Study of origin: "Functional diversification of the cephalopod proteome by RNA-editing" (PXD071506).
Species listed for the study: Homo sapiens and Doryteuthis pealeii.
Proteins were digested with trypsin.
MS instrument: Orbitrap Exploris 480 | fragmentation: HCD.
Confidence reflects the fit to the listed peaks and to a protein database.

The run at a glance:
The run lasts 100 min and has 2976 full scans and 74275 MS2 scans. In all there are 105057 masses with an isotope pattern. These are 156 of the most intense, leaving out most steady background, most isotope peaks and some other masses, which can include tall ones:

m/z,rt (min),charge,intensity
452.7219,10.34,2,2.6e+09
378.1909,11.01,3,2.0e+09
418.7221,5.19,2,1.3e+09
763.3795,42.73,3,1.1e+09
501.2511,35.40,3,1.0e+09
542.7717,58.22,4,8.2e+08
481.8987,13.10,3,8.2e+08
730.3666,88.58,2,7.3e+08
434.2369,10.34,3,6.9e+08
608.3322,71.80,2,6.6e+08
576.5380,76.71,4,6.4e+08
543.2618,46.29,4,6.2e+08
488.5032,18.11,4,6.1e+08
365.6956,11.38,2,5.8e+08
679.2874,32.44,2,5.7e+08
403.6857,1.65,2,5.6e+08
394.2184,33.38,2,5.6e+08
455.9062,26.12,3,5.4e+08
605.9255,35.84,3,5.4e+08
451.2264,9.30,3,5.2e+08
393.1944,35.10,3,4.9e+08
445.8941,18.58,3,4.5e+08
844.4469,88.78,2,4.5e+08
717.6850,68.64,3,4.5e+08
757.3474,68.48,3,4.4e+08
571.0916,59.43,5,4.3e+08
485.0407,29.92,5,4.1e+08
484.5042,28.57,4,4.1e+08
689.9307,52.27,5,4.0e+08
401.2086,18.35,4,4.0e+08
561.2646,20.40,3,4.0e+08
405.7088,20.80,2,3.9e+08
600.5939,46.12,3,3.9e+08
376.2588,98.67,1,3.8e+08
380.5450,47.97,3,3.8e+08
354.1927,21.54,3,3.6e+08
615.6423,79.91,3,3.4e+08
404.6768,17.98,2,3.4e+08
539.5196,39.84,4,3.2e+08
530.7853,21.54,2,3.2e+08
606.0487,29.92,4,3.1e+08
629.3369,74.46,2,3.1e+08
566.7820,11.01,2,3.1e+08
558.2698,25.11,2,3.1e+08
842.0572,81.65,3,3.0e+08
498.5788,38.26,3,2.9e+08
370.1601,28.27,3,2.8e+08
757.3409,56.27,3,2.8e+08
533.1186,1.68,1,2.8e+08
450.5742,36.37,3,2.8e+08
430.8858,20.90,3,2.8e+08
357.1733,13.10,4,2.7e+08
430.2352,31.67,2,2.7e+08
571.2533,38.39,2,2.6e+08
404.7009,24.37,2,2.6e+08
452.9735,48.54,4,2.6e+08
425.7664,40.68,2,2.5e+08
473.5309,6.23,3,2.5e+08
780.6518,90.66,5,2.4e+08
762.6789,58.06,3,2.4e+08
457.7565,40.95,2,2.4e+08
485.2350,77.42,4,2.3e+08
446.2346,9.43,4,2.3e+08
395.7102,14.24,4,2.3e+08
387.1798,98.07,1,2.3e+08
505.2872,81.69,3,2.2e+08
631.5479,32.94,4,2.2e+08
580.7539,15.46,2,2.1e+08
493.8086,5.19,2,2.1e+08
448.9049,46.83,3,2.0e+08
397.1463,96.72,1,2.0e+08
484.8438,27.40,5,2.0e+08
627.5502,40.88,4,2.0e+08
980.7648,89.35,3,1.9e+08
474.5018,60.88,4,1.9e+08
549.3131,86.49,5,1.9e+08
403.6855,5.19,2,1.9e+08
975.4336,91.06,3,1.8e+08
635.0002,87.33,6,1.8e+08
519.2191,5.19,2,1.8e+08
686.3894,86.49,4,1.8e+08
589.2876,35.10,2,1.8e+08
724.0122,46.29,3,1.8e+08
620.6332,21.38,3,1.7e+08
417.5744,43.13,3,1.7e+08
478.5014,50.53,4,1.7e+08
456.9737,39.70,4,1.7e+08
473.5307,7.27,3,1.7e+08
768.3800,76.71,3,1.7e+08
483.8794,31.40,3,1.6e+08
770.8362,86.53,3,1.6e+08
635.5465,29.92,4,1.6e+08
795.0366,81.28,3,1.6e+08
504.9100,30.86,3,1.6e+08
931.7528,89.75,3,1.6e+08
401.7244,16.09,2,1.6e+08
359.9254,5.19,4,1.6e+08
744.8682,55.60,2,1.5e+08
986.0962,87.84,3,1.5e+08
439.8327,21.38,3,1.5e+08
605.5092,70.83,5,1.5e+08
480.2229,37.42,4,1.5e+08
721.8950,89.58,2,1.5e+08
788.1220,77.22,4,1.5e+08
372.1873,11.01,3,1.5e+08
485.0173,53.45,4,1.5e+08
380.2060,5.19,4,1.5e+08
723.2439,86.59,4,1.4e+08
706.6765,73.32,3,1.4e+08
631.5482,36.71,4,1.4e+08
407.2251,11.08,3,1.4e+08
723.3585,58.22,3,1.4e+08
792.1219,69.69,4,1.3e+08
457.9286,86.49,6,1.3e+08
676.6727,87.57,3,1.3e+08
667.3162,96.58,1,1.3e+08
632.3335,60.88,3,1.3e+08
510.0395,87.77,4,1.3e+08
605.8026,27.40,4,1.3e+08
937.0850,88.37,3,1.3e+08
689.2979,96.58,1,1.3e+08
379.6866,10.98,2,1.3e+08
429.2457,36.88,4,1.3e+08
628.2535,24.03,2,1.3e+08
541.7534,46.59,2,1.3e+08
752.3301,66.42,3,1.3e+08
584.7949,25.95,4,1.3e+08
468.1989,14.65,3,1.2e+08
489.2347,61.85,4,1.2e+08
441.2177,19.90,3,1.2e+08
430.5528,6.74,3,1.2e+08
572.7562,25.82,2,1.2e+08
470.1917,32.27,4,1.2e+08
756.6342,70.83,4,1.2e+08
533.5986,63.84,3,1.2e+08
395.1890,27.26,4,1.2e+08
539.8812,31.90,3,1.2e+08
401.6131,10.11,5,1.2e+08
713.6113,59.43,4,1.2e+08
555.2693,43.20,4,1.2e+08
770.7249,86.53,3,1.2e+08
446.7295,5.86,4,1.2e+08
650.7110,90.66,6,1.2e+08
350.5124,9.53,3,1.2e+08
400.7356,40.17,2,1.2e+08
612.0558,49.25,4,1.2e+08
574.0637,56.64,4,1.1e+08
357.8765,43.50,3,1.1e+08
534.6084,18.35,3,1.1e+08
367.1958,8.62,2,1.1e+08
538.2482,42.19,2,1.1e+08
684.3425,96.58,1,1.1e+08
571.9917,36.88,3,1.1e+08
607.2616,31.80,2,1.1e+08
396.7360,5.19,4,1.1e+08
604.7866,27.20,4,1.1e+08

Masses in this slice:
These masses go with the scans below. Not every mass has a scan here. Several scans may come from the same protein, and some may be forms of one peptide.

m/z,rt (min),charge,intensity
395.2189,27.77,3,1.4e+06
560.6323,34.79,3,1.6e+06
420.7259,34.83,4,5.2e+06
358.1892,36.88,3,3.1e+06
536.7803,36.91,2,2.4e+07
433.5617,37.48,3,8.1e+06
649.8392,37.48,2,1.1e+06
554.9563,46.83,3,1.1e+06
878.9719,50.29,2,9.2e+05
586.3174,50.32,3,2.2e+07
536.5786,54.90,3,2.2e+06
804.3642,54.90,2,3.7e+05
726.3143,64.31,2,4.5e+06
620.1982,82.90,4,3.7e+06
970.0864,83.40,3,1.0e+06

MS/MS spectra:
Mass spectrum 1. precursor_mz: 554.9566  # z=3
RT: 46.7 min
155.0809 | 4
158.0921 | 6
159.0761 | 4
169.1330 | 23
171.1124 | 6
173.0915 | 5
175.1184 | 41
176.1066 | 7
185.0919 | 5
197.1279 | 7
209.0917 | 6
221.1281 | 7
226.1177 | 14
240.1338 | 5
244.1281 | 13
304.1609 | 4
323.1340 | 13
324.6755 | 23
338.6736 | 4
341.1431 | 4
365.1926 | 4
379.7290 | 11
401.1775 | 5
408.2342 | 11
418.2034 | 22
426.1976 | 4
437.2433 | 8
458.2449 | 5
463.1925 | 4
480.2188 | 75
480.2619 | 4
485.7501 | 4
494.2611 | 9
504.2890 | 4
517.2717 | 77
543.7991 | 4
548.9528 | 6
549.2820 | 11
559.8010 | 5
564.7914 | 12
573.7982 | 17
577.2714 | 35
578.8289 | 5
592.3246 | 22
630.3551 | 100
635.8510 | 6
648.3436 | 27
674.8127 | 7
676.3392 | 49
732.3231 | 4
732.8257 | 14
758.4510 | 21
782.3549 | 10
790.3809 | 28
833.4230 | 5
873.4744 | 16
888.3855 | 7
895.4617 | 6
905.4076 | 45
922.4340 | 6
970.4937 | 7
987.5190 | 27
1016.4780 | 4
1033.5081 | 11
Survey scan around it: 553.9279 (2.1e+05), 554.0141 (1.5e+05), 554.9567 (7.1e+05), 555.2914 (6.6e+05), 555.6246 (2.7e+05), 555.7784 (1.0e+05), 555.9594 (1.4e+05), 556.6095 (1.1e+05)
Candidate sequences: {"[Gln->pyro-Glu]-QPRDPVNDKLVNER": "very high, 99%"}
Labelled peaks:
155.0809 | 4 [none]
158.0921 | 6 [y1-NH3]
159.0761 | 4 [none]
169.1330 | 23 [PV-CO internal]
171.1124 | 6 [none]
173.0915 | 5 [none]
175.1184 | 41 [y1]
176.1066 | 7 [none]
185.0919 | 5 [none]
197.1279 | 7 [PV internal]
209.0917 | 6 [b2]
221.1281 | 7 [none]
226.1177 | 14 [none]
240.1338 | 5 [none]
244.1281 | 13 [DK internal]
304.1609 | 4 [y2]
323.1340 | 13 [none]
324.6755 | 23 [none]
338.6736 | 4 [b6++]
341.1431 | 4 [none]
365.1926 | 4 [b3]
379.7290 | 11 [y6++]
401.1775 | 5 [y3-NH3]
408.2342 | 11 [none]
418.2034 | 22 [y3]
426.1976 | 4 [DPVN internal]
437.2433 | 8 [y7++]
458.2449 | 5 [none]
463.1925 | 4 [b4-NH3]
480.2188 | 75 [b4]
480.2619 | 4 [none]
485.7501 | 4 [y8-NH3++]
494.2611 | 9 [y8++]
504.2890 | 4 [none]
517.2717 | 77 [y4]
543.7991 | 4 [y9++]
548.9528 | 6 [precursor-H2O+++]
549.2820 | 11 [precursor-NH3+++]
559.8010 | 5 [none]
564.7914 | 12 [b10-H2O++]
573.7982 | 17 [b10++]
577.2714 | 35 [b5]
578.8289 | 5 [none]
592.3246 | 22 [y10++]
630.3551 | 100 [y5]
635.8510 | 6 [none]
648.3436 | 27 [a6]
674.8127 | 7 [none]
676.3392 | 49 [b6]
732.3231 | 4 [none]
732.8257 | 14 [none]
758.4510 | 21 [y6]
782.3549 | 10 [none]
790.3809 | 28 [b7]
833.4230 | 5 [none]
873.4744 | 16 [y7]
888.3855 | 7 [b8-NH3]
895.4617 | 6 [none]
905.4076 | 45 [b8]
922.4340 | 6 [none]
970.4937 | 7 [y8-NH3]
987.5190 | 27 [y8]
1016.4780 | 4 [b9-NH3]
1033.5081 | 11 [b9]

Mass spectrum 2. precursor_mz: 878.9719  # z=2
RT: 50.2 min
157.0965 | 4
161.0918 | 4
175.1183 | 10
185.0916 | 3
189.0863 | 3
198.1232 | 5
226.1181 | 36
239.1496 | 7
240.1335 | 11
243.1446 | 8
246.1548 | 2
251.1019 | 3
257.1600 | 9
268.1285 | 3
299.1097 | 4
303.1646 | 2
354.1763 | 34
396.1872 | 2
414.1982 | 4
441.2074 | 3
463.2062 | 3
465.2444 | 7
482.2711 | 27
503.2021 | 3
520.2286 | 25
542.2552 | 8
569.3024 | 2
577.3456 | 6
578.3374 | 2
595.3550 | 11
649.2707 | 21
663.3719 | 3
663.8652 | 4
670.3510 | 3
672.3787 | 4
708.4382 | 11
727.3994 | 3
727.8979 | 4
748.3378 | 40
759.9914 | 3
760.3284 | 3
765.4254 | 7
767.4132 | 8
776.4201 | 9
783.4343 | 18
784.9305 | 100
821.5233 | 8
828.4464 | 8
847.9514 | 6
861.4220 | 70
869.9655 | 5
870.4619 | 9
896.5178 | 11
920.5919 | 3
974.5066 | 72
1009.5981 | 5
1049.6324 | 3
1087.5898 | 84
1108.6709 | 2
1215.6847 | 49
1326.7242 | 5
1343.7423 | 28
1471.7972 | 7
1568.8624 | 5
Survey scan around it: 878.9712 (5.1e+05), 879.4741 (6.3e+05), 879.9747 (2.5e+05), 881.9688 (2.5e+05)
Candidate sequences: {"TSPQQKLIIVEGC[Carbamidomethyl]QR": "very high, 99%"}
Labelled peaks:
157.0965 | 4 [SP-CO internal]
161.0918 | 4 [a2]
175.1183 | 10 [y1]
185.0916 | 3 [SP internal]
189.0863 | 3 [b2]
198.1232 | 5 [PQ-CO internal]
226.1181 | 36 [PQ internal]
239.1496 | 7 [none]
240.1335 | 11 [none]
243.1446 | 8 [none]
246.1548 | 2 [none]
251.1019 | 3 [none]
257.1600 | 9 [QK internal]
268.1285 | 3 [b3-H2O]
299.1097 | 4 [none]
303.1646 | 2 [none]
354.1763 | 34 [PQQ internal]
396.1872 | 2 [b4-H2O]
414.1982 | 4 [b4]
441.2074 | 3 [SPQQ internal]
463.2062 | 3 [y3]
465.2444 | 7 [none]
482.2711 | 27 [PQQK internal]
503.2021 | 3 [y4-NH3]
520.2286 | 25 [y4]
542.2552 | 8 [b5]
569.3024 | 2 [none]
577.3456 | 6 [none]
578.3374 | 2 [none]
595.3550 | 11 [PQQKL internal]
649.2707 | 21 [y5]
663.3719 | 3 [y11-H2O++]
663.8652 | 4 [y11-NH3++]
670.3510 | 3 [b6]
672.3787 | 4 [y11++]
708.4382 | 11 [PQQKLI internal]
727.3994 | 3 [y12-H2O++]
727.8979 | 4 [y12-H2O++ 13C]
748.3378 | 40 [y6]
759.9914 | 3 [none]
760.3284 | 3 [none]
765.4254 | 7 [b7-H2O]
767.4132 | 8 [none]
776.4201 | 9 [y13-NH3++]
783.4343 | 18 [b7]
784.9305 | 100 [y13++]
821.5233 | 8 [none]
828.4464 | 8 [y14++]
847.9514 | 6 [none]
861.4220 | 70 [y7]
869.9655 | 5 [precursor-H2O++]
870.4619 | 9 [precursor-NH3++]
896.5178 | 11 [b8]
920.5919 | 3 [none]
974.5066 | 72 [y8]
1009.5981 | 5 [b9]
1049.6324 | 3 [none]
1087.5898 | 84 [y9]
1108.6709 | 2 [b10]
1215.6847 | 49 [y10]
1326.7242 | 5 [y11-NH3]
1343.7423 | 28 [y11]
1471.7972 | 7 [y12]
1568.8624 | 5 [y13]

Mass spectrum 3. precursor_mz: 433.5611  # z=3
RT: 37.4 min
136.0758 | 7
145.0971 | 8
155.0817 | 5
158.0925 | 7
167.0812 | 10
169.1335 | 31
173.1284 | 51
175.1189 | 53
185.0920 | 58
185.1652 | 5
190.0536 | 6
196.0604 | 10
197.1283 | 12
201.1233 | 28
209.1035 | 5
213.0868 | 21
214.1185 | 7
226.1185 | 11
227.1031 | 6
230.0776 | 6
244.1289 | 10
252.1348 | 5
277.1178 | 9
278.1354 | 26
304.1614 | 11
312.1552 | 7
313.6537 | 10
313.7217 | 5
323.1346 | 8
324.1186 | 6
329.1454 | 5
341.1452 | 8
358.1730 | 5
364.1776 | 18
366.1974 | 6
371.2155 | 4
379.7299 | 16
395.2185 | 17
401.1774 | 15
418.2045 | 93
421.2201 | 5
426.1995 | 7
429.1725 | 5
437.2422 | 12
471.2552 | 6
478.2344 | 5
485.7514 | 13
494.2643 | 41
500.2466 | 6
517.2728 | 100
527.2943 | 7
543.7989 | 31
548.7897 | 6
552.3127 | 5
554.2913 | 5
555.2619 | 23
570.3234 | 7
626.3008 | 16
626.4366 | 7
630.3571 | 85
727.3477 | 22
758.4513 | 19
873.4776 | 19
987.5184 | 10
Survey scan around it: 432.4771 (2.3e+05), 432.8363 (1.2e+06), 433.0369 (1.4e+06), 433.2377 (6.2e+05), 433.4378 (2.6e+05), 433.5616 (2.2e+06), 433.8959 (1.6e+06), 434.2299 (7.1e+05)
Relative to scan 1, this peptide measures about 364.19 Da lighter. Shared peaks include that scan's y5, y6, y6++, y7, y7++, y8, y8++ and y9++. Moved by the same mass: scan 1's b5 to 213.0868 (b2 here), b6 to 312.1552 (b3 here), b7 to 426.1995 (b4 here).
Candidate sequences: {"DPVNDKLVNER": "very high, 99%"}
Labelled peaks:
136.0758 | 7 [none]
145.0971 | 8 [none]
155.0817 | 5 [none]
158.0925 | 7 [y1-NH3]
167.0812 | 10 [none]
169.1335 | 31 [PV-CO internal]
173.1284 | 51 [none]
175.1189 | 53 [y1]
185.0920 | 58 [a2]
185.1652 | 5 [none]
190.0536 | 6 [none]
196.0604 | 10 [none]
197.1283 | 12 [PV internal]
201.1233 | 28 [none]
209.1035 | 5 [none]
213.0868 | 21 [b2]
214.1185 | 7 [VN internal]
226.1185 | 11 [none]
227.1031 | 6 [none]
230.0776 | 6 [ND internal]
244.1289 | 10 [DK internal]
252.1348 | 5 [none]
277.1178 | 9 [none]
278.1354 | 26 [none]
304.1614 | 11 [y2]
312.1552 | 7 [b3]
313.6537 | 10 [none]
313.7217 | 5 [none]
323.1346 | 8 [none]
324.1186 | 6 [none]
329.1454 | 5 [VND internal]
341.1452 | 8 [none]
358.1730 | 5 [NDK internal]
364.1776 | 18 [none]
366.1974 | 6 [none]
371.2155 | 4 [y6-NH3++]
379.7299 | 16 [y6++]
395.2185 | 17 [y10+++]
401.1774 | 15 [y3-NH3]
418.2045 | 93 [y3]
421.2201 | 5 [none]
426.1995 | 7 [b4]
429.1725 | 5 [none]
437.2422 | 12 [y7++]
471.2552 | 6 [NDKL internal]
478.2344 | 5 [none]
485.7514 | 13 [y8-NH3++]
494.2643 | 41 [y8++]
500.2466 | 6 [y4-NH3]
517.2728 | 100 [y4]
527.2943 | 7 [none]
543.7989 | 31 [y9++]
548.7897 | 6 [none]
552.3127 | 5 [none]
554.2913 | 5 [PVNDK internal]
555.2619 | 23 [none]
570.3234 | 7 [none]
626.3008 | 16 [none]
626.4366 | 7 [none]
630.3571 | 85 [y5]
727.3477 | 22 [none]
758.4513 | 19 [y6]
873.4776 | 19 [y7]
987.5184 | 10 [y8]

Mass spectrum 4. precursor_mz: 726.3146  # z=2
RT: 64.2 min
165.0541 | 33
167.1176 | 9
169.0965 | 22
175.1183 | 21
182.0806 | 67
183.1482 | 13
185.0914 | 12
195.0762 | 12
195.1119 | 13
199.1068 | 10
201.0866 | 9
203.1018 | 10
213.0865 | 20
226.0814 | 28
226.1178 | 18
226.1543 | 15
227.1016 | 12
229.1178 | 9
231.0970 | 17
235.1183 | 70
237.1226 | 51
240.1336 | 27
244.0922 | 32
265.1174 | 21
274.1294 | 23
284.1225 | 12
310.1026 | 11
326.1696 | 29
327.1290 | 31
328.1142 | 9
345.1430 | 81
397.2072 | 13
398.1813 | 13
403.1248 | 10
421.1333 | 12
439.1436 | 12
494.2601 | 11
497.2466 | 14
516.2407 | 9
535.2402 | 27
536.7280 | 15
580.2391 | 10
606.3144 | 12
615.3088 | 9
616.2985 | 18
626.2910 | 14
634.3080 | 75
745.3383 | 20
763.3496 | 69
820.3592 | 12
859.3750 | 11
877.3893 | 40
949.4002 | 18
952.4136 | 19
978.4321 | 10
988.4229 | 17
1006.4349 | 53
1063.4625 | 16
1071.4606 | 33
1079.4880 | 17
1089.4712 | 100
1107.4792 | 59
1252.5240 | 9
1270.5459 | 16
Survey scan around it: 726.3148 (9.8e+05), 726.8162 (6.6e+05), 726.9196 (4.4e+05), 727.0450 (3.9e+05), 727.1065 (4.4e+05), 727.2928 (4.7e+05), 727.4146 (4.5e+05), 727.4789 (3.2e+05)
Candidate sequences: {"HPGGWVENETYY": "very high, 99%"}
Labelled peaks:
165.0541 | 33 [none]
167.1176 | 9 [none]
169.0965 | 22 [none]
175.1183 | 21 [none]
182.0806 | 67 [y1]
183.1482 | 13 [none]
185.0914 | 12 [none]
195.0762 | 12 [none]
195.1119 | 13 [none]
199.1068 | 10 [none]
201.0866 | 9 [none]
203.1018 | 10 [ET-CO internal]
213.0865 | 20 [ET-H2O internal]
226.0814 | 28 [EN-H2O internal]
226.1178 | 18 [none]
226.1543 | 15 [none]
227.1016 | 12 [none]
229.1178 | 9 [VE internal]
231.0970 | 17 [ET internal]
235.1183 | 70 [b2]
237.1226 | 51 [TY-CO internal]
240.1336 | 27 [none]
244.0922 | 32 [EN internal]
265.1174 | 21 [TY internal]
274.1294 | 23 [b3-H2O]
284.1225 | 12 [none]
310.1026 | 11 [none]
326.1696 | 29 [none]
327.1290 | 31 [none]
328.1142 | 9 [none]
345.1430 | 81 [y2]
397.2072 | 13 [none]
398.1813 | 13 [PGGW internal]
403.1248 | 10 [none]
421.1333 | 12 [none]
439.1436 | 12 [none]
494.2601 | 11 [none]
497.2466 | 14 [PGGWV internal]
516.2407 | 9 [none]
535.2402 | 27 [b5]
536.7280 | 15 [none]
580.2391 | 10 [none]
606.3144 | 12 [a6]
615.3088 | 9 [none]
616.2985 | 18 [b6-H2O]
626.2910 | 14 [PGGWVE internal]
634.3080 | 75 [b6]
745.3383 | 20 [b7-H2O]
763.3496 | 69 [b7]
820.3592 | 12 [none]
859.3750 | 11 [b8-H2O]
877.3893 | 40 [b8]
949.4002 | 18 [none]
952.4136 | 19 [none]
978.4321 | 10 [none]
988.4229 | 17 [b9-H2O]
1006.4349 | 53 [b9]
1063.4625 | 16 [none]
1071.4606 | 33 [none]
1079.4880 | 17 [a10]
1089.4712 | 100 [b10-H2O]
1107.4792 | 59 [b10]
1252.5240 | 9 [b11-H2O]
1270.5459 | 16 [b11]

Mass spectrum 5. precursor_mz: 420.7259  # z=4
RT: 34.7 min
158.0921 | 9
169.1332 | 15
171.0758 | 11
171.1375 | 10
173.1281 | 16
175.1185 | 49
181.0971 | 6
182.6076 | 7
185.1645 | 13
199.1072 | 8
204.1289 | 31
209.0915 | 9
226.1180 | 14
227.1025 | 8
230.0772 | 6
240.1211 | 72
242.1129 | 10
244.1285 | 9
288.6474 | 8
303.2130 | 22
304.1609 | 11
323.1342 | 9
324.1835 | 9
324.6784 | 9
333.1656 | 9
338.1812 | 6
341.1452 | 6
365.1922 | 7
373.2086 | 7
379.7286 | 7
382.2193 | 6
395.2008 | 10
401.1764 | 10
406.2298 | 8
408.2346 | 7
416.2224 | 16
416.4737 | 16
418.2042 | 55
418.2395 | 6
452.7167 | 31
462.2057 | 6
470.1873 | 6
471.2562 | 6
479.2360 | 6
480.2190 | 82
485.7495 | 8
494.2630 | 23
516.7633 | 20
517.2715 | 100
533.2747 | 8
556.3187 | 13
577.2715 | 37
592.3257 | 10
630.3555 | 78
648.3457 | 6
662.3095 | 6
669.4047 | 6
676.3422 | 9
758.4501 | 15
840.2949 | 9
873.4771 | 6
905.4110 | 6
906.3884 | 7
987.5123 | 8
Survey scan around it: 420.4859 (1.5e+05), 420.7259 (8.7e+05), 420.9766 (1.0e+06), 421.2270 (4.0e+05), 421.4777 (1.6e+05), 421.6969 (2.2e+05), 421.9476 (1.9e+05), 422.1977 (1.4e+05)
Compared with scan 1, this peptide measures about 17.03 Da heavier. The peaks in common include scan 1's y4, y5, y6, y6++, y7, y8, y8++ and y10++. Shifted by that mass: scan 1's b2 to 226.1180, b3 to 382.2193.
Candidate sequences: {"QPRDPVNDKLVNER": "very high, 99%"}
Labelled peaks:
158.0921 | 9 [y1-NH3]
169.1332 | 15 [none]
171.0758 | 11 [none]
171.1375 | 10 [none]
173.1281 | 16 [none]
175.1185 | 49 [y1]
181.0971 | 6 [none]
182.6076 | 7 [b3-H2O++]
185.1645 | 13 [none]
199.1072 | 8 [none]
204.1289 | 31 [none]
209.0915 | 9 [b2-NH3]
226.1180 | 14 [b2]
227.1025 | 8 [none]
230.0772 | 6 [ND internal]
240.1211 | 72 [b4-H2O++]
242.1129 | 10 [none]
244.1285 | 9 [DK internal]
288.6474 | 8 [b5-H2O++]
303.2130 | 22 [none]
304.1609 | 11 [y2]
323.1342 | 9 [none]
324.1835 | 9 [none]
324.6784 | 9 [none]
333.1656 | 9 [none]
338.1812 | 6 [b6-H2O++]
341.1452 | 6 [none]
365.1922 | 7 [b3-NH3]
373.2086 | 7 [none]
379.7286 | 7 [y6++]
382.2193 | 6 [b3]
395.2008 | 10 [b7-H2O++]
401.1764 | 10 [y3-NH3]
406.2298 | 8 [none]
408.2346 | 7 [none]
416.2224 | 16 [precursor-H2O++++]
416.4737 | 16 [precursor-H2O++++ 13C]
418.2042 | 55 [y3]
418.2395 | 6 [none]
452.7167 | 31 [b8-H2O++]
462.2057 | 6 [none]
470.1873 | 6 [none]
471.2562 | 6 [NDKL internal]
479.2360 | 6 [b4-H2O]
480.2190 | 82 [b4-NH3]
485.7495 | 8 [y8-NH3++]
494.2630 | 23 [y8++]
516.7633 | 20 [b9-H2O++]
517.2715 | 100 [y4]
533.2747 | 8 [none]
556.3187 | 13 [none]
577.2715 | 37 [b5-NH3]
592.3257 | 10 [y10++]
630.3555 | 78 [y5]
648.3457 | 6 [none]
662.3095 | 6 [none]
669.4047 | 6 [none]
676.3422 | 9 [b6-NH3]
758.4501 | 15 [y6]
840.2949 | 9 [none]
873.4771 | 6 [y7]
905.4110 | 6 [b8-NH3]
906.3884 | 7 [none]
987.5123 | 8 [y8]

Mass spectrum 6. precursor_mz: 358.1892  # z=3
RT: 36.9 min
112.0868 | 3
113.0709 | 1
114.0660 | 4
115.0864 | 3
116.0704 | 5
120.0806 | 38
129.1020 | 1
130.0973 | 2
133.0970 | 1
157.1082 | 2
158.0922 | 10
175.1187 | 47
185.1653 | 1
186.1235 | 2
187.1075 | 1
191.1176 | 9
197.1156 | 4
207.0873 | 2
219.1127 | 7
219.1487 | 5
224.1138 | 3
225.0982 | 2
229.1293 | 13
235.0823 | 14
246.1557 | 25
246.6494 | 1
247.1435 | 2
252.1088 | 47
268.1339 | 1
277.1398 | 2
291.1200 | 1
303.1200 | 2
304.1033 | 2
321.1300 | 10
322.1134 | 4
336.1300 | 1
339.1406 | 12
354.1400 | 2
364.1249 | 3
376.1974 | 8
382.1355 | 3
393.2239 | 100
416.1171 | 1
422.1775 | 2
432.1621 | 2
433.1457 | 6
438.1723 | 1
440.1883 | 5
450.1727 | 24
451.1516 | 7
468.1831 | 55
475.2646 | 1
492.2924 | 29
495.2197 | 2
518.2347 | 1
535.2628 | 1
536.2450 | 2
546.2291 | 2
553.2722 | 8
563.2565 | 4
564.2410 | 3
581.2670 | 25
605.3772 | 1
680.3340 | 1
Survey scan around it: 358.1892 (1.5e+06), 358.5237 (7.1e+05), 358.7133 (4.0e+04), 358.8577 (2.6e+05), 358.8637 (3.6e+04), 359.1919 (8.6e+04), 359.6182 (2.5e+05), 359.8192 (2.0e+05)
Candidate sequences: {"NHSEIVFAR": "very high, 99%"}
Labelled peaks:
112.0868 | 3 [immonium R-NH3]
113.0709 | 1 [none]
114.0660 | 4 [none]
115.0864 | 3 [none]
116.0704 | 5 [none]
120.0806 | 38 [immonium F]
129.1020 | 1 [none]
130.0973 | 2 [none]
133.0970 | 1 [none]
157.1082 | 2 [y1-H2O]
158.0922 | 10 [y1-NH3]
175.1187 | 47 [y1]
185.1653 | 1 [none]
186.1235 | 2 [none]
187.1075 | 1 [none]
191.1176 | 9 [FA-CO internal]
197.1156 | 4 [y3++]
207.0873 | 2 [HS-H2O internal]
219.1127 | 7 [FA internal]
219.1487 | 5 [VF-CO internal]
224.1138 | 3 [a2]
225.0982 | 2 [HS internal]
229.1293 | 13 [y2-NH3]
235.0823 | 14 [b2-NH3]
246.1557 | 25 [y2]
246.6494 | 1 [y4++]
247.1435 | 2 [VF internal]
252.1088 | 47 [b2]
268.1339 | 1 [none]
277.1398 | 2 [none]
291.1200 | 1 [none]
303.1200 | 2 [none]
304.1033 | 2 [none]
321.1300 | 10 [b3-H2O]
322.1134 | 4 [b3-NH3]
336.1300 | 1 [HSE-H2O internal]
339.1406 | 12 [b3]
354.1400 | 2 [HSE internal]
364.1249 | 3 [none]
376.1974 | 8 [y3-NH3]
382.1355 | 3 [none]
393.2239 | 100 [y3]
416.1171 | 1 [none]
422.1775 | 2 [none]
432.1621 | 2 [none]
433.1457 | 6 [none]
438.1723 | 1 [none]
440.1883 | 5 [a4]
450.1727 | 24 [b4-H2O]
451.1516 | 7 [b4-NH3]
468.1831 | 55 [b4]
475.2646 | 1 [y4-NH3]
492.2924 | 29 [y4]
495.2197 | 2 [none]
518.2347 | 1 [none]
535.2628 | 1 [none]
536.2450 | 2 [none]
546.2291 | 2 [none]
553.2722 | 8 [a5]
563.2565 | 4 [b5-H2O]
564.2410 | 3 [b5-NH3]
581.2670 | 25 [b5]
605.3772 | 1 [y5]
680.3340 | 1 [b6]

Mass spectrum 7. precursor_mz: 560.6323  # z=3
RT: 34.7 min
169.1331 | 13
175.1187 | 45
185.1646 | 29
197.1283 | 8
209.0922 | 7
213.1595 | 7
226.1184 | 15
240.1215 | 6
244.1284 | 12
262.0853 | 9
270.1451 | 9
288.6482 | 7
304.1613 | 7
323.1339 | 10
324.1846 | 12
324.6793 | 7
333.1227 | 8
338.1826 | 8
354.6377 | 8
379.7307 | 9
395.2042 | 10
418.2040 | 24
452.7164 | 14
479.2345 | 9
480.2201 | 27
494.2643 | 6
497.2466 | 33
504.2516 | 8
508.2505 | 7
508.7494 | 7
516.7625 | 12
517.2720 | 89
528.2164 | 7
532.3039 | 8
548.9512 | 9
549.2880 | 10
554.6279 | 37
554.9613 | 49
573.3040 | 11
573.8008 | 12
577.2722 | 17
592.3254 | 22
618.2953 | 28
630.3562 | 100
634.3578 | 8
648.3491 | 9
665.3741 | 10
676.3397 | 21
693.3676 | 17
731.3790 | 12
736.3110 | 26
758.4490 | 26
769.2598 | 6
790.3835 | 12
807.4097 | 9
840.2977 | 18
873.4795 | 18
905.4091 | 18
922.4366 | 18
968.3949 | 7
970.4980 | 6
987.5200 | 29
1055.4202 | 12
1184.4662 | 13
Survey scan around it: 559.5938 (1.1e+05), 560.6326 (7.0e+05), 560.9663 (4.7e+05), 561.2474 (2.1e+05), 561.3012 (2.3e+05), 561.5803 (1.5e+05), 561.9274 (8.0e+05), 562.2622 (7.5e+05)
The same neutral mass as scan 5, at another charge and at about the same time. Shared peaks include that scan's y4, y5, y6, y6++, y7, y8, y8++ and y10++.
Candidate sequences: {"QPRDPVNDKLVNER": "very high, 99%"}
Labelled peaks:
169.1331 | 13 [PV-CO internal]
175.1187 | 45 [y1]
185.1646 | 29 [LV-CO internal]
197.1283 | 8 [PV internal]
209.0922 | 7 [b2-NH3]
213.1595 | 7 [LV internal]
226.1184 | 15 [b2]
240.1215 | 6 [b4-H2O++]
244.1284 | 12 [DK internal]
262.0853 | 9 [none]
270.1451 | 9 [none]
288.6482 | 7 [b5-H2O++]
304.1613 | 7 [y2]
323.1339 | 10 [none]
324.1846 | 12 [none]
324.6793 | 7 [none]
333.1227 | 8 [none]
338.1826 | 8 [b6-H2O++]
354.6377 | 8 [none]
379.7307 | 9 [y6++]
395.2042 | 10 [b7-H2O++]
418.2040 | 24 [y3]
452.7164 | 14 [b8-H2O++]
479.2345 | 9 [b4-H2O]
480.2201 | 27 [b4-NH3]
494.2643 | 6 [y8++]
497.2466 | 33 [b4]
504.2516 | 8 [none]
508.2505 | 7 [none]
508.7494 | 7 [none]
516.7625 | 12 [b9-H2O++]
517.2720 | 89 [y4]
528.2164 | 7 [none]
532.3039 | 8 [none]
548.9512 | 9 [none]
549.2880 | 10 [none]
554.6279 | 37 [precursor-H2O+++]
554.9613 | 49 [precursor-NH3+++]
573.3040 | 11 [b10-H2O++]
573.8008 | 12 [b10-NH3++]
577.2722 | 17 [b5-NH3]
592.3254 | 22 [y10++]
618.2953 | 28 [none]
630.3562 | 100 [y5]
634.3578 | 8 [none]
648.3491 | 9 [none]
665.3741 | 10 [a6]
676.3397 | 21 [b6-NH3]
693.3676 | 17 [b6]
731.3790 | 12 [none]
736.3110 | 26 [none]
758.4490 | 26 [y6]
769.2598 | 6 [none]
790.3835 | 12 [b7-NH3]
807.4097 | 9 [b7]
840.2977 | 18 [none]
873.4795 | 18 [y7]
905.4091 | 18 [b8-NH3]
922.4366 | 18 [b8]
968.3949 | 7 [none]
970.4980 | 6 [y8-NH3]
987.5200 | 29 [y8]
1055.4202 | 12 [none]
1184.4662 | 13 [none]

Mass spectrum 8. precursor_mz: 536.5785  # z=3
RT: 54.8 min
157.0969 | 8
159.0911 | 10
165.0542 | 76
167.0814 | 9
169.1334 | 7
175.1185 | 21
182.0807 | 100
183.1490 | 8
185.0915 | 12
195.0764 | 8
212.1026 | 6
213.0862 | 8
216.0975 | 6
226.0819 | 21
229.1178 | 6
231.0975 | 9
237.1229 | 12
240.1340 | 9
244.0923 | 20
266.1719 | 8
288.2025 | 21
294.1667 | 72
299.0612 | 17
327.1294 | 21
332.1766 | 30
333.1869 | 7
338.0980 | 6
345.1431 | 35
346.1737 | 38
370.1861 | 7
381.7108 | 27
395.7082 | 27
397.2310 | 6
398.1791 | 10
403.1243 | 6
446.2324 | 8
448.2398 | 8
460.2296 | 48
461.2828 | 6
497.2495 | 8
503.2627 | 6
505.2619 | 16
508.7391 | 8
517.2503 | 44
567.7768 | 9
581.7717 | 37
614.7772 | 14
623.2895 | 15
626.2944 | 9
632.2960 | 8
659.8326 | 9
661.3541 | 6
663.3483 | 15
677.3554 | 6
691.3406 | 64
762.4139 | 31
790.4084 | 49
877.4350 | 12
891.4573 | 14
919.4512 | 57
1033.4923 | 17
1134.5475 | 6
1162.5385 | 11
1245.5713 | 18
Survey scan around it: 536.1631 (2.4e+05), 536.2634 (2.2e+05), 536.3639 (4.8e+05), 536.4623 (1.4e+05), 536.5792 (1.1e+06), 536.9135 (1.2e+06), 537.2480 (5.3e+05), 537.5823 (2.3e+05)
Against scan 4, the neutral mass is about 156.10 Da heavier. Shared peaks include that scan's y1 and y2. Moved by the same mass: scan 4's b5 to 691.3406 (b6 here), b6 to 790.4084 (b7 here), b7 to 919.4512 (b8 here), b8 to 1033.4923 (b9 here), b9 to 1162.5385 (b10 here).
Candidate sequences: {"RHPGGWVENETYY": "very high, 99%"}
Labelled peaks:
157.0969 | 8 [none]
159.0911 | 10 [immonium W]
165.0542 | 76 [none]
167.0814 | 9 [none]
169.1334 | 7 [none]
175.1185 | 21 [none]
182.0807 | 100 [y1]
183.1490 | 8 [none]
185.0915 | 12 [none]
195.0764 | 8 [none]
212.1026 | 6 [PGG internal]
213.0862 | 8 [ET-H2O internal]
216.0975 | 6 [EN-CO internal]
226.0819 | 21 [EN-H2O internal]
229.1178 | 6 [VE internal]
231.0975 | 9 [ET internal]
237.1229 | 12 [none]
240.1340 | 9 [none]
244.0923 | 20 [EN internal]
266.1719 | 8 [a2]
288.2025 | 21 [none]
294.1667 | 72 [b2]
299.0612 | 17 [none]
327.1294 | 21 [none]
332.1766 | 30 [none]
333.1869 | 7 [none]
338.0980 | 6 [none]
345.1431 | 35 [y2]
346.1737 | 38 [b6++]
370.1861 | 7 [none]
381.7108 | 27 [none]
395.7082 | 27 [b7++]
397.2310 | 6 [none]
398.1791 | 10 [PGGW internal]
403.1243 | 6 [none]
446.2324 | 8 [none]
448.2398 | 8 [b4]
460.2296 | 48 [b8++]
461.2828 | 6 [none]
497.2495 | 8 [PGGWV internal]
503.2627 | 6 [none]
505.2619 | 16 [b5]
508.7391 | 8 [b9-NH3++]
517.2503 | 44 [b9++]
567.7768 | 9 [none]
581.7717 | 37 [b10++]
614.7772 | 14 [none]
623.2895 | 15 [b11-H2O++]
626.2944 | 9 [PGGWVE internal]
632.2960 | 8 [b11++]
659.8326 | 9 [none]
661.3541 | 6 [none]
663.3483 | 15 [a6]
677.3554 | 6 [none]
691.3406 | 64 [b6]
762.4139 | 31 [a7]
790.4084 | 49 [b7]
877.4350 | 12 [none]
891.4573 | 14 [a8]
919.4512 | 57 [b8]
1033.4923 | 17 [b9]
1134.5475 | 6 [a10]
1162.5385 | 11 [b10]
1245.5713 | 18 [b11-H2O]

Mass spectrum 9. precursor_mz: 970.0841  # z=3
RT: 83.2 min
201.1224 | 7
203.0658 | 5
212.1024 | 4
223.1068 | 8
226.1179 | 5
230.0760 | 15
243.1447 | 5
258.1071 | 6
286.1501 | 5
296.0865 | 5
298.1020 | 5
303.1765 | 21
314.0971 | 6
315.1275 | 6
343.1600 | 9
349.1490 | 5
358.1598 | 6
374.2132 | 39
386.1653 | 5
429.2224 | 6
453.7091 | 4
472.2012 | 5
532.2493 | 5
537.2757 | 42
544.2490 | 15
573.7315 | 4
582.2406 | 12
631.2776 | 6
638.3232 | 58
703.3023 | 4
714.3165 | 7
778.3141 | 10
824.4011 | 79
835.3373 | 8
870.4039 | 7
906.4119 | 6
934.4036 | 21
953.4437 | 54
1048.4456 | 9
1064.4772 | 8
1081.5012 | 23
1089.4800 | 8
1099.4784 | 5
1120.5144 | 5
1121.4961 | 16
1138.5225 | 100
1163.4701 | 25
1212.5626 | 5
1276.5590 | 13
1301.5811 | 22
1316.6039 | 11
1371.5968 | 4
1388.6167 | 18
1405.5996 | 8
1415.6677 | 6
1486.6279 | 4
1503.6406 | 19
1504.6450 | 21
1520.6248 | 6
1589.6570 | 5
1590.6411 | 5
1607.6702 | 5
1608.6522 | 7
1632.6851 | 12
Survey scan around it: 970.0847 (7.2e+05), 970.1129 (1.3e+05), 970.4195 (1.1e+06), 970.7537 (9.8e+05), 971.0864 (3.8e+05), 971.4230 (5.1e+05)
Candidate sequences: {"KNWDSM[Oxidation]GVNDLEDSYGQEWTYAQR": "very high, 99%"}
Labelled peaks:
201.1224 | 7 [none]
203.0658 | 5 [DS internal]
212.1024 | 4 [none]
223.1068 | 8 [none]
226.1179 | 5 [b2-NH3]
230.0760 | 15 [ND internal]
243.1447 | 5 [b2]
258.1071 | 6 [QE internal]
286.1501 | 5 [y2-NH3]
296.0865 | 5 [none]
298.1020 | 5 [none]
303.1765 | 21 [y2]
314.0971 | 6 [none]
315.1275 | 6 [GQE internal]
343.1600 | 9 [NDL internal]
349.1490 | 5 [YGQ internal]
358.1598 | 6 [DLE internal]
374.2132 | 39 [y3]
386.1653 | 5 [GVND internal]
429.2224 | 6 [b3]
453.7091 | 4 [none]
472.2012 | 5 [NDLE internal]
532.2493 | 5 [y8-H2O++]
537.2757 | 42 [y4]
544.2490 | 15 [b4]
573.7315 | 4 [b10-NH3++]
582.2406 | 12 [b10++]
631.2776 | 6 [b5]
638.3232 | 58 [y5]
703.3023 | 4 [b12++]
714.3165 | 7 [b6-CH4SO]
778.3141 | 10 [b6]
824.4011 | 79 [y6]
835.3373 | 8 [b7]
870.4039 | 7 [b8-CH4SO]
906.4119 | 6 [a8]
934.4036 | 21 [b8]
953.4437 | 54 [y7]
1048.4456 | 9 [b9]
1064.4772 | 8 [y8-NH3]
1081.5012 | 23 [y8]
1089.4800 | 8 [none]
1099.4784 | 5 [b10-CH4SO]
1120.5144 | 5 [y9-H2O]
1121.4961 | 16 [y9-NH3]
1138.5225 | 100 [y9]
1163.4701 | 25 [b10]
1212.5626 | 5 [b11-CH4SO]
1276.5590 | 13 [b11]
1301.5811 | 22 [y10]
1316.6039 | 11 [none]
1371.5968 | 4 [y11-NH3]
1388.6167 | 18 [y11]
1405.5996 | 8 [b12]
1415.6677 | 6 [none]
1486.6279 | 4 [y12-NH3]
1503.6406 | 19 [y12]
1504.6450 | 21 [y12 13C]
1520.6248 | 6 [b13]
1589.6570 | 5 [b14-H2O]
1590.6411 | 5 [b14-NH3]
1607.6702 | 5 [b14]
1608.6522 | 7 [none]
1632.6851 | 12 [y13]

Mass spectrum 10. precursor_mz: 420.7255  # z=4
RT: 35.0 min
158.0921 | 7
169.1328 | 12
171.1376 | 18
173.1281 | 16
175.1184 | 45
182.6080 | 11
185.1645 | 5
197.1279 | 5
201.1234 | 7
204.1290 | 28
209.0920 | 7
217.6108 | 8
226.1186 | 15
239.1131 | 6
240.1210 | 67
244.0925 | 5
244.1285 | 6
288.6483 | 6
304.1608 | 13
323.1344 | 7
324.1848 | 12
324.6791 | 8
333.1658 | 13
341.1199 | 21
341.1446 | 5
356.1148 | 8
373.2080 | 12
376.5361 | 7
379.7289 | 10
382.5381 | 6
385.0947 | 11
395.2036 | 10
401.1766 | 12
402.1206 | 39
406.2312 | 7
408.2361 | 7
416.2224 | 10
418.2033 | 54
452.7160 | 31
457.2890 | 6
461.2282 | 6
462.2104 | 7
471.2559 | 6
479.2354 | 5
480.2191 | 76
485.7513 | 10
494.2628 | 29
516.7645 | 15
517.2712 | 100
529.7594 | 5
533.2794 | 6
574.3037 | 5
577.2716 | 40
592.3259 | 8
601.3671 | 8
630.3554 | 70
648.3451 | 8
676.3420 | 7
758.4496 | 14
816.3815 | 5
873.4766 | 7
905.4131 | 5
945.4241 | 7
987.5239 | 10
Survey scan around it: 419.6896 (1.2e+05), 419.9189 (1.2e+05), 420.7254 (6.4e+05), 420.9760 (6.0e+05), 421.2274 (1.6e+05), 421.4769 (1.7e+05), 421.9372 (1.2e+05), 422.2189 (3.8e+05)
The same precursor as scan 5 and at about the same time. Recurring here: that scan's y4, y5, y6, y6++, y7, y8, y8++ and y10++.
Candidate sequences: {"QPRDPVNDKLVNER": "very high, 99%"}
Labelled peaks:
158.0921 | 7 [y1-NH3]
169.1328 | 12 [PV-CO internal]
171.1376 | 18 [none]
173.1281 | 16 [none]
175.1184 | 45 [y1]
182.6080 | 11 [b3-H2O++]
185.1645 | 5 [none]
197.1279 | 5 [PV internal]
201.1234 | 7 [none]
204.1290 | 28 [none]
209.0920 | 7 [b2-NH3]
217.6108 | 8 [none]
226.1186 | 15 [b2]
239.1131 | 6 [none]
240.1210 | 67 [b4-H2O++]
244.0925 | 5 [NE internal]
244.1285 | 6 [DK internal]
288.6483 | 6 [b5-H2O++]
304.1608 | 13 [y2]
323.1344 | 7 [none]
324.1848 | 12 [none]
324.6791 | 8 [none]
333.1658 | 13 [none]
341.1199 | 21 [none]
341.1446 | 5 [none]
356.1148 | 8 [none]
373.2080 | 12 [none]
376.5361 | 7 [none]
379.7289 | 10 [y6++]
382.5381 | 6 [none]
385.0947 | 11 [none]
395.2036 | 10 [b7-H2O++]
401.1766 | 12 [y3-NH3]
402.1206 | 39 [none]
406.2312 | 7 [none]
408.2361 | 7 [none]
416.2224 | 10 [precursor-H2O++++]
418.2033 | 54 [y3]
452.7160 | 31 [b8-H2O++]
457.2890 | 6 [none]
461.2282 | 6 [none]
462.2104 | 7 [none]
471.2559 | 6 [NDKL internal]
479.2354 | 5 [b4-H2O]
480.2191 | 76 [b4-NH3]
485.7513 | 10 [y8-NH3++]
494.2628 | 29 [y8++]
516.7645 | 15 [b9-H2O++]
517.2712 | 100 [y4]
529.7594 | 5 [none]
533.2794 | 6 [none]
574.3037 | 5 [none]
577.2716 | 40 [b5-NH3]
592.3259 | 8 [y10++]
601.3671 | 8 [none]
630.3554 | 70 [y5]
648.3451 | 8 [none]
676.3420 | 7 [b6-NH3]
758.4496 | 14 [y6]
816.3815 | 5 [none]
873.4766 | 7 [y7]
905.4131 | 5 [b8-NH3]
945.4241 | 7 [none]
987.5239 | 10 [y8]

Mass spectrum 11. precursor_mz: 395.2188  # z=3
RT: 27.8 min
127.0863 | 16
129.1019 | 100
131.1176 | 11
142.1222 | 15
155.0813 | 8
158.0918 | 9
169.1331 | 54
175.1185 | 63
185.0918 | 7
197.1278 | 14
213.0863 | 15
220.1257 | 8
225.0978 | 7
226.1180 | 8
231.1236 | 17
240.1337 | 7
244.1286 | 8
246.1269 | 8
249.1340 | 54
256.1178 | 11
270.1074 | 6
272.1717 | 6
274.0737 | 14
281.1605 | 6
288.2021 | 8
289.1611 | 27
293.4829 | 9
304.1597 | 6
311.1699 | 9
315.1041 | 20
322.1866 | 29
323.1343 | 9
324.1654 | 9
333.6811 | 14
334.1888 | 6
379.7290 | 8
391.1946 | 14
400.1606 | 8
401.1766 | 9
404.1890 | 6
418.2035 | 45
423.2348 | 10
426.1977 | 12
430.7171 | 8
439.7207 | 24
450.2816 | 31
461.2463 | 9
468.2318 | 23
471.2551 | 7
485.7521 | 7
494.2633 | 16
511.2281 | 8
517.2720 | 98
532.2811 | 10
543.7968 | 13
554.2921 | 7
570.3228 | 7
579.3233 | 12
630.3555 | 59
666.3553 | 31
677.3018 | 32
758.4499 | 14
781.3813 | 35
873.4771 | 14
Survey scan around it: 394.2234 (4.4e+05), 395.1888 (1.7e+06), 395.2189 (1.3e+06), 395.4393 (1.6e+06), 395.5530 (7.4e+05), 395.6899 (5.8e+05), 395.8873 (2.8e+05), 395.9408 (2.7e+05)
Relative to scan 3, this peptide measures about 115.03 Da lighter. Recurring here: scan 3's y3, y4, y5, y6, y6++, y7, y8++ and y9++. Moved by the same mass: scan 3's b3 to 197.1278 (b2 here), b4 to 311.1699 (b3 here).
Candidate sequences: {"PVNDKLVNER": "very high, 99%"}
Labelled peaks:
127.0863 | 16 [none]
129.1019 | 100 [none]
131.1176 | 11 [none]
142.1222 | 15 [none]
155.0813 | 8 [none]
158.0918 | 9 [y1-NH3]
169.1331 | 54 [a2]
175.1185 | 63 [y1]
185.0918 | 7 [none]
197.1278 | 14 [b2]
213.0863 | 15 [none]
220.1257 | 8 [none]
225.0978 | 7 [none]
226.1180 | 8 [none]
231.1236 | 17 [none]
240.1337 | 7 [none]
244.1286 | 8 [none]
246.1269 | 8 [none]
249.1340 | 54 [none]
256.1178 | 11 [none]
270.1074 | 6 [none]
272.1717 | 6 [none]
274.0737 | 14 [none]
281.1605 | 6 [none]
288.2021 | 8 [none]
289.1611 | 27 [none]
293.4829 | 9 [none]
304.1597 | 6 [y2]
311.1699 | 9 [b3]
315.1041 | 20 [none]
322.1866 | 29 [none]
323.1343 | 9 [none]
324.1654 | 9 [none]
333.6811 | 14 [none]
334.1888 | 6 [b6++]
379.7290 | 8 [y6++]
391.1946 | 14 [none]
400.1606 | 8 [none]
401.1766 | 9 [y3-NH3]
404.1890 | 6 [none]
418.2035 | 45 [y3]
423.2348 | 10 [none]
426.1977 | 12 [b4]
430.7171 | 8 [none]
439.7207 | 24 [none]
450.2816 | 31 [none]
461.2463 | 9 [none]
468.2318 | 23 [none]
471.2551 | 7 [NDKL internal]
485.7521 | 7 [y8-NH3++]
494.2633 | 16 [y8++]
511.2281 | 8 [none]
517.2720 | 98 [y4]
532.2811 | 10 [none]
543.7968 | 13 [y9++]
554.2921 | 7 [b5]
570.3228 | 7 [none]
579.3233 | 12 [none]
630.3555 | 59 [y5]
666.3553 | 31 [none]
677.3018 | 32 [none]
758.4499 | 14 [y6]
781.3813 | 35 [none]
873.4771 | 14 [y7]

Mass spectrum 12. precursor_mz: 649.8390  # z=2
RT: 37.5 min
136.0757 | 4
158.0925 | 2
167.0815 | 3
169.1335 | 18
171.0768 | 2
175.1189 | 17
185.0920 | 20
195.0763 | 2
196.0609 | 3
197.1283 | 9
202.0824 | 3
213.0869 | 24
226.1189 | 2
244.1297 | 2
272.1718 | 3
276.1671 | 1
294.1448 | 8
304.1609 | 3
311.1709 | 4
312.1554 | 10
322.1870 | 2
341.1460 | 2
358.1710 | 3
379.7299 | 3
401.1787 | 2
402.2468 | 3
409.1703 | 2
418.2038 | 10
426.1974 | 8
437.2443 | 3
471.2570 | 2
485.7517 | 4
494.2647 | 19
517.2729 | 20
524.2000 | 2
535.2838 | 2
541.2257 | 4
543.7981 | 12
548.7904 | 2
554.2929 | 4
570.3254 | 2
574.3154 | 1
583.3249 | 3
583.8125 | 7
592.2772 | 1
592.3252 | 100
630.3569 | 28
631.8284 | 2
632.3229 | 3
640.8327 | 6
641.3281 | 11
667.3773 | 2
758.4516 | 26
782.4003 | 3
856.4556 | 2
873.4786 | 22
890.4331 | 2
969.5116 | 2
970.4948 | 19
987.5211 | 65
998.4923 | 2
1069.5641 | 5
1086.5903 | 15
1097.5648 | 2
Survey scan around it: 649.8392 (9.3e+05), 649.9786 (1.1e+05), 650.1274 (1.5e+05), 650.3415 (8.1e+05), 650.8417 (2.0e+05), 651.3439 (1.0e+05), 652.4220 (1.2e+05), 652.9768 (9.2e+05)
The same neutral mass as scan 3, at another charge and at about the same time. The peaks in common include scan 3's y5, y6, y6++, y7, y7++, y8, y8++ and y9++.
Candidate sequences: {"DPVNDKLVNER": "very high, 99%"}
Labelled peaks:
136.0757 | 4 [none]
158.0925 | 2 [y1-NH3]
167.0815 | 3 [none]
169.1335 | 18 [PV-CO internal]
171.0768 | 2 [none]
175.1189 | 17 [y1]
185.0920 | 20 [a2]
195.0763 | 2 [b2-H2O]
196.0609 | 3 [none]
197.1283 | 9 [PV internal]
202.0824 | 3 [none]
213.0869 | 24 [b2]
226.1189 | 2 [none]
244.1297 | 2 [DK internal]
272.1718 | 3 [none]
276.1671 | 1 [none]
294.1448 | 8 [b3-H2O]
304.1609 | 3 [y2]
311.1709 | 4 [PVN internal]
312.1554 | 10 [b3]
322.1870 | 2 [none]
341.1460 | 2 [none]
358.1710 | 3 [NDK internal]
379.7299 | 3 [y6++]
401.1787 | 2 [y3-NH3]
402.2468 | 3 [none]
409.1703 | 2 [b4-NH3]
418.2038 | 10 [y3]
426.1974 | 8 [b4]
437.2443 | 3 [y7++]
471.2570 | 2 [NDKL internal]
485.7517 | 4 [y8-NH3++]
494.2647 | 19 [y8++]
517.2729 | 20 [y4]
524.2000 | 2 [b5-NH3]
535.2838 | 2 [y9-NH3++]
541.2257 | 4 [b5]
543.7981 | 12 [y9++]
548.7904 | 2 [none]
554.2929 | 4 [PVNDK internal]
570.3254 | 2 [none]
574.3154 | 1 [none]
583.3249 | 3 [y10-H2O++]
583.8125 | 7 [y10-NH3++]
592.2772 | 1 [none]
592.3252 | 100 [y10++]
630.3569 | 28 [y5]
631.8284 | 2 [none]
632.3229 | 3 [none]
640.8327 | 6 [precursor-H2O++]
641.3281 | 11 [precursor-NH3++]
667.3773 | 2 [PVNDKL internal]
758.4516 | 26 [y6]
782.4003 | 3 [b7]
856.4556 | 2 [y7-NH3]
873.4786 | 22 [y7]
890.4331 | 2 [none]
969.5116 | 2 [y8-H2O]
970.4948 | 19 [y8-NH3]
987.5211 | 65 [y8]
998.4923 | 2 [none]
1069.5641 | 5 [y9-NH3]
1086.5903 | 15 [y9]
1097.5648 | 2 [none]

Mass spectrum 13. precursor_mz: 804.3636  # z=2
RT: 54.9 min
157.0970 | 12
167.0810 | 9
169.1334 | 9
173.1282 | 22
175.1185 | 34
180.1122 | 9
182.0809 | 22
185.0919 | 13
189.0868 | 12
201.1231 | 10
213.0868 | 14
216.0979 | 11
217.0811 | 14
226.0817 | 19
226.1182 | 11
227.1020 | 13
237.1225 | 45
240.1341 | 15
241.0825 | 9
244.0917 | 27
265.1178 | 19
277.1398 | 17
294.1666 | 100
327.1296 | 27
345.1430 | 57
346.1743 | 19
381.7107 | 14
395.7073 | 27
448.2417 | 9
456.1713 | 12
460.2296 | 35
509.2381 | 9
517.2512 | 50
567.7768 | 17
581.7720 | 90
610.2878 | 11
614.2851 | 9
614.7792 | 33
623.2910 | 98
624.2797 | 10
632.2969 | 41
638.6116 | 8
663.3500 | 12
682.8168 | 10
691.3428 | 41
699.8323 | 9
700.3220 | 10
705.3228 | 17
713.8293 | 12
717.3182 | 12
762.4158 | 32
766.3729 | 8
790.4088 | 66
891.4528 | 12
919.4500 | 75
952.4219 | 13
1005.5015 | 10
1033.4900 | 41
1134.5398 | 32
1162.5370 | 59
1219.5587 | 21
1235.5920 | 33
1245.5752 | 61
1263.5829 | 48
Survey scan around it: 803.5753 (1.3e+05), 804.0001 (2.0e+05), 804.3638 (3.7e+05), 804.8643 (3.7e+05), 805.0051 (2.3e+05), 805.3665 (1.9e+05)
Same neutral mass as scan 8, at another charge and at about the same time. The peaks in common include that scan's b8++, b9, b9++, b10, b10++, b11++, y1 and y2.
Candidate sequences: {"RHPGGWVENETYY": "very high, 99%"}
Labelled peaks:
157.0970 | 12 [none]
167.0810 | 9 [none]
169.1334 | 9 [none]
173.1282 | 22 [none]
175.1185 | 34 [none]
180.1122 | 9 [none]
182.0809 | 22 [y1]
185.0919 | 13 [none]
189.0868 | 12 [none]
201.1231 | 10 [none]
213.0868 | 14 [none]
216.0979 | 11 [EN-CO internal]
217.0811 | 14 [none]
226.0817 | 19 [EN-H2O internal]
226.1182 | 11 [none]
227.1020 | 13 [none]
237.1225 | 45 [TY-CO internal]
240.1341 | 15 [none]
241.0825 | 9 [none]
244.0917 | 27 [EN internal]
265.1178 | 19 [TY internal]
277.1398 | 17 [b2-NH3]
294.1666 | 100 [b2]
327.1296 | 27 [none]
345.1430 | 57 [y2]
346.1743 | 19 [b6++]
381.7107 | 14 [none]
395.7073 | 27 [b7++]
448.2417 | 9 [b4]
456.1713 | 12 [none]
460.2296 | 35 [b8++]
509.2381 | 9 [none]
517.2512 | 50 [b9++]
567.7768 | 17 [none]
581.7720 | 90 [b10++]
610.2878 | 11 [none]
614.2851 | 9 [none]
614.7792 | 33 [none]
623.2910 | 98 [b11-H2O++]
624.2797 | 10 [none]
632.2969 | 41 [b11++]
638.6116 | 8 [none]
663.3500 | 12 [a6]
682.8168 | 10 [none]
691.3428 | 41 [b6]
699.8323 | 9 [none]
700.3220 | 10 [none]
705.3228 | 17 [none]
713.8293 | 12 [b12++]
717.3182 | 12 [none]
762.4158 | 32 [a7]
766.3729 | 8 [none]
790.4088 | 66 [b7]
891.4528 | 12 [a8]
919.4500 | 75 [b8]
952.4219 | 13 [none]
1005.5015 | 10 [a9]
1033.4900 | 41 [b9]
1134.5398 | 32 [a10]
1162.5370 | 59 [b10]
1219.5587 | 21 [none]
1235.5920 | 33 [a11]
1245.5752 | 61 [b11-H2O]
1263.5829 | 48 [b11]

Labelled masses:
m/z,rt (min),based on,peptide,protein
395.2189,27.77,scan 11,PVNDKLVNER,Sodium/potassium-transporting ATPase subunit alpha (A4LAB2)
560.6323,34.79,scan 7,QPRDPVNDKLVNER,Sodium/potassium-transporting ATPase subunit alpha (A4LAB2)
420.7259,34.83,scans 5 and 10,QPRDPVNDKLVNER,Sodium/potassium-transporting ATPase subunit alpha (A4LAB2)
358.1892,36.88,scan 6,NHSEIVFAR,Sodium/potassium-transporting ATPase subunit alpha (A4LAB2)
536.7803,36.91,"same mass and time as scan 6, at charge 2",NHSEIVFAR,Sodium/potassium-transporting ATPase subunit alpha (A4LAB2)
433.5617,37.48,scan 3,DPVNDKLVNER,Sodium/potassium-transporting ATPase subunit alpha (A4LAB2)
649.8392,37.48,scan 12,DPVNDKLVNER,Sodium/potassium-transporting ATPase subunit alpha (A4LAB2)
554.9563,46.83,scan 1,[Gln->pyro-Glu]-QPRDPVNDKLVNER,Sodium/potassium-transporting ATPase subunit alpha (A4LAB2)
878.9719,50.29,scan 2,TSPQQKLIIVEGC[Carbamidomethyl]QR,Sodium/potassium-transporting ATPase subunit alpha (A4LAB2) (or a close relative)
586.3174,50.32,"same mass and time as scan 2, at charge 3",TSPQQKLIIVEGC[Carbamidomethyl]QR,Sodium/potassium-transporting ATPase subunit alpha (A4LAB2) (or a close relative)
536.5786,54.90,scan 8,RHPGGWVENETYY,Sodium/potassium-transporting ATPase subunit alpha (A4LAB2)
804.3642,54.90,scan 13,RHPGGWVENETYY,Sodium/potassium-transporting ATPase subunit alpha (A4LAB2)
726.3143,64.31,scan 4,HPGGWVENETYY,Sodium/potassium-transporting ATPase subunit alpha (A4LAB2)
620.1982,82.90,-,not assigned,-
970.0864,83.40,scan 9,KNWDSM[Oxidation]GVNDLEDSYGQEWTYAQR,Sodium/potassium-transporting ATPase subunit alpha (A4LAB2)

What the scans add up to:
- Scans 1, 2, 3, 4, 5, 6, 7, 8, 9, 10, 11, 12 and 13: 8 peptides of Sodium/potassium-transporting ATPase subunit alpha (A4LAB2, Doryteuthis pealeii). These scans cover residues 689-712, 840-853, 893-916 and 1016-1028 of its 1028 residues. 1 of the peptides could also come from a close relative.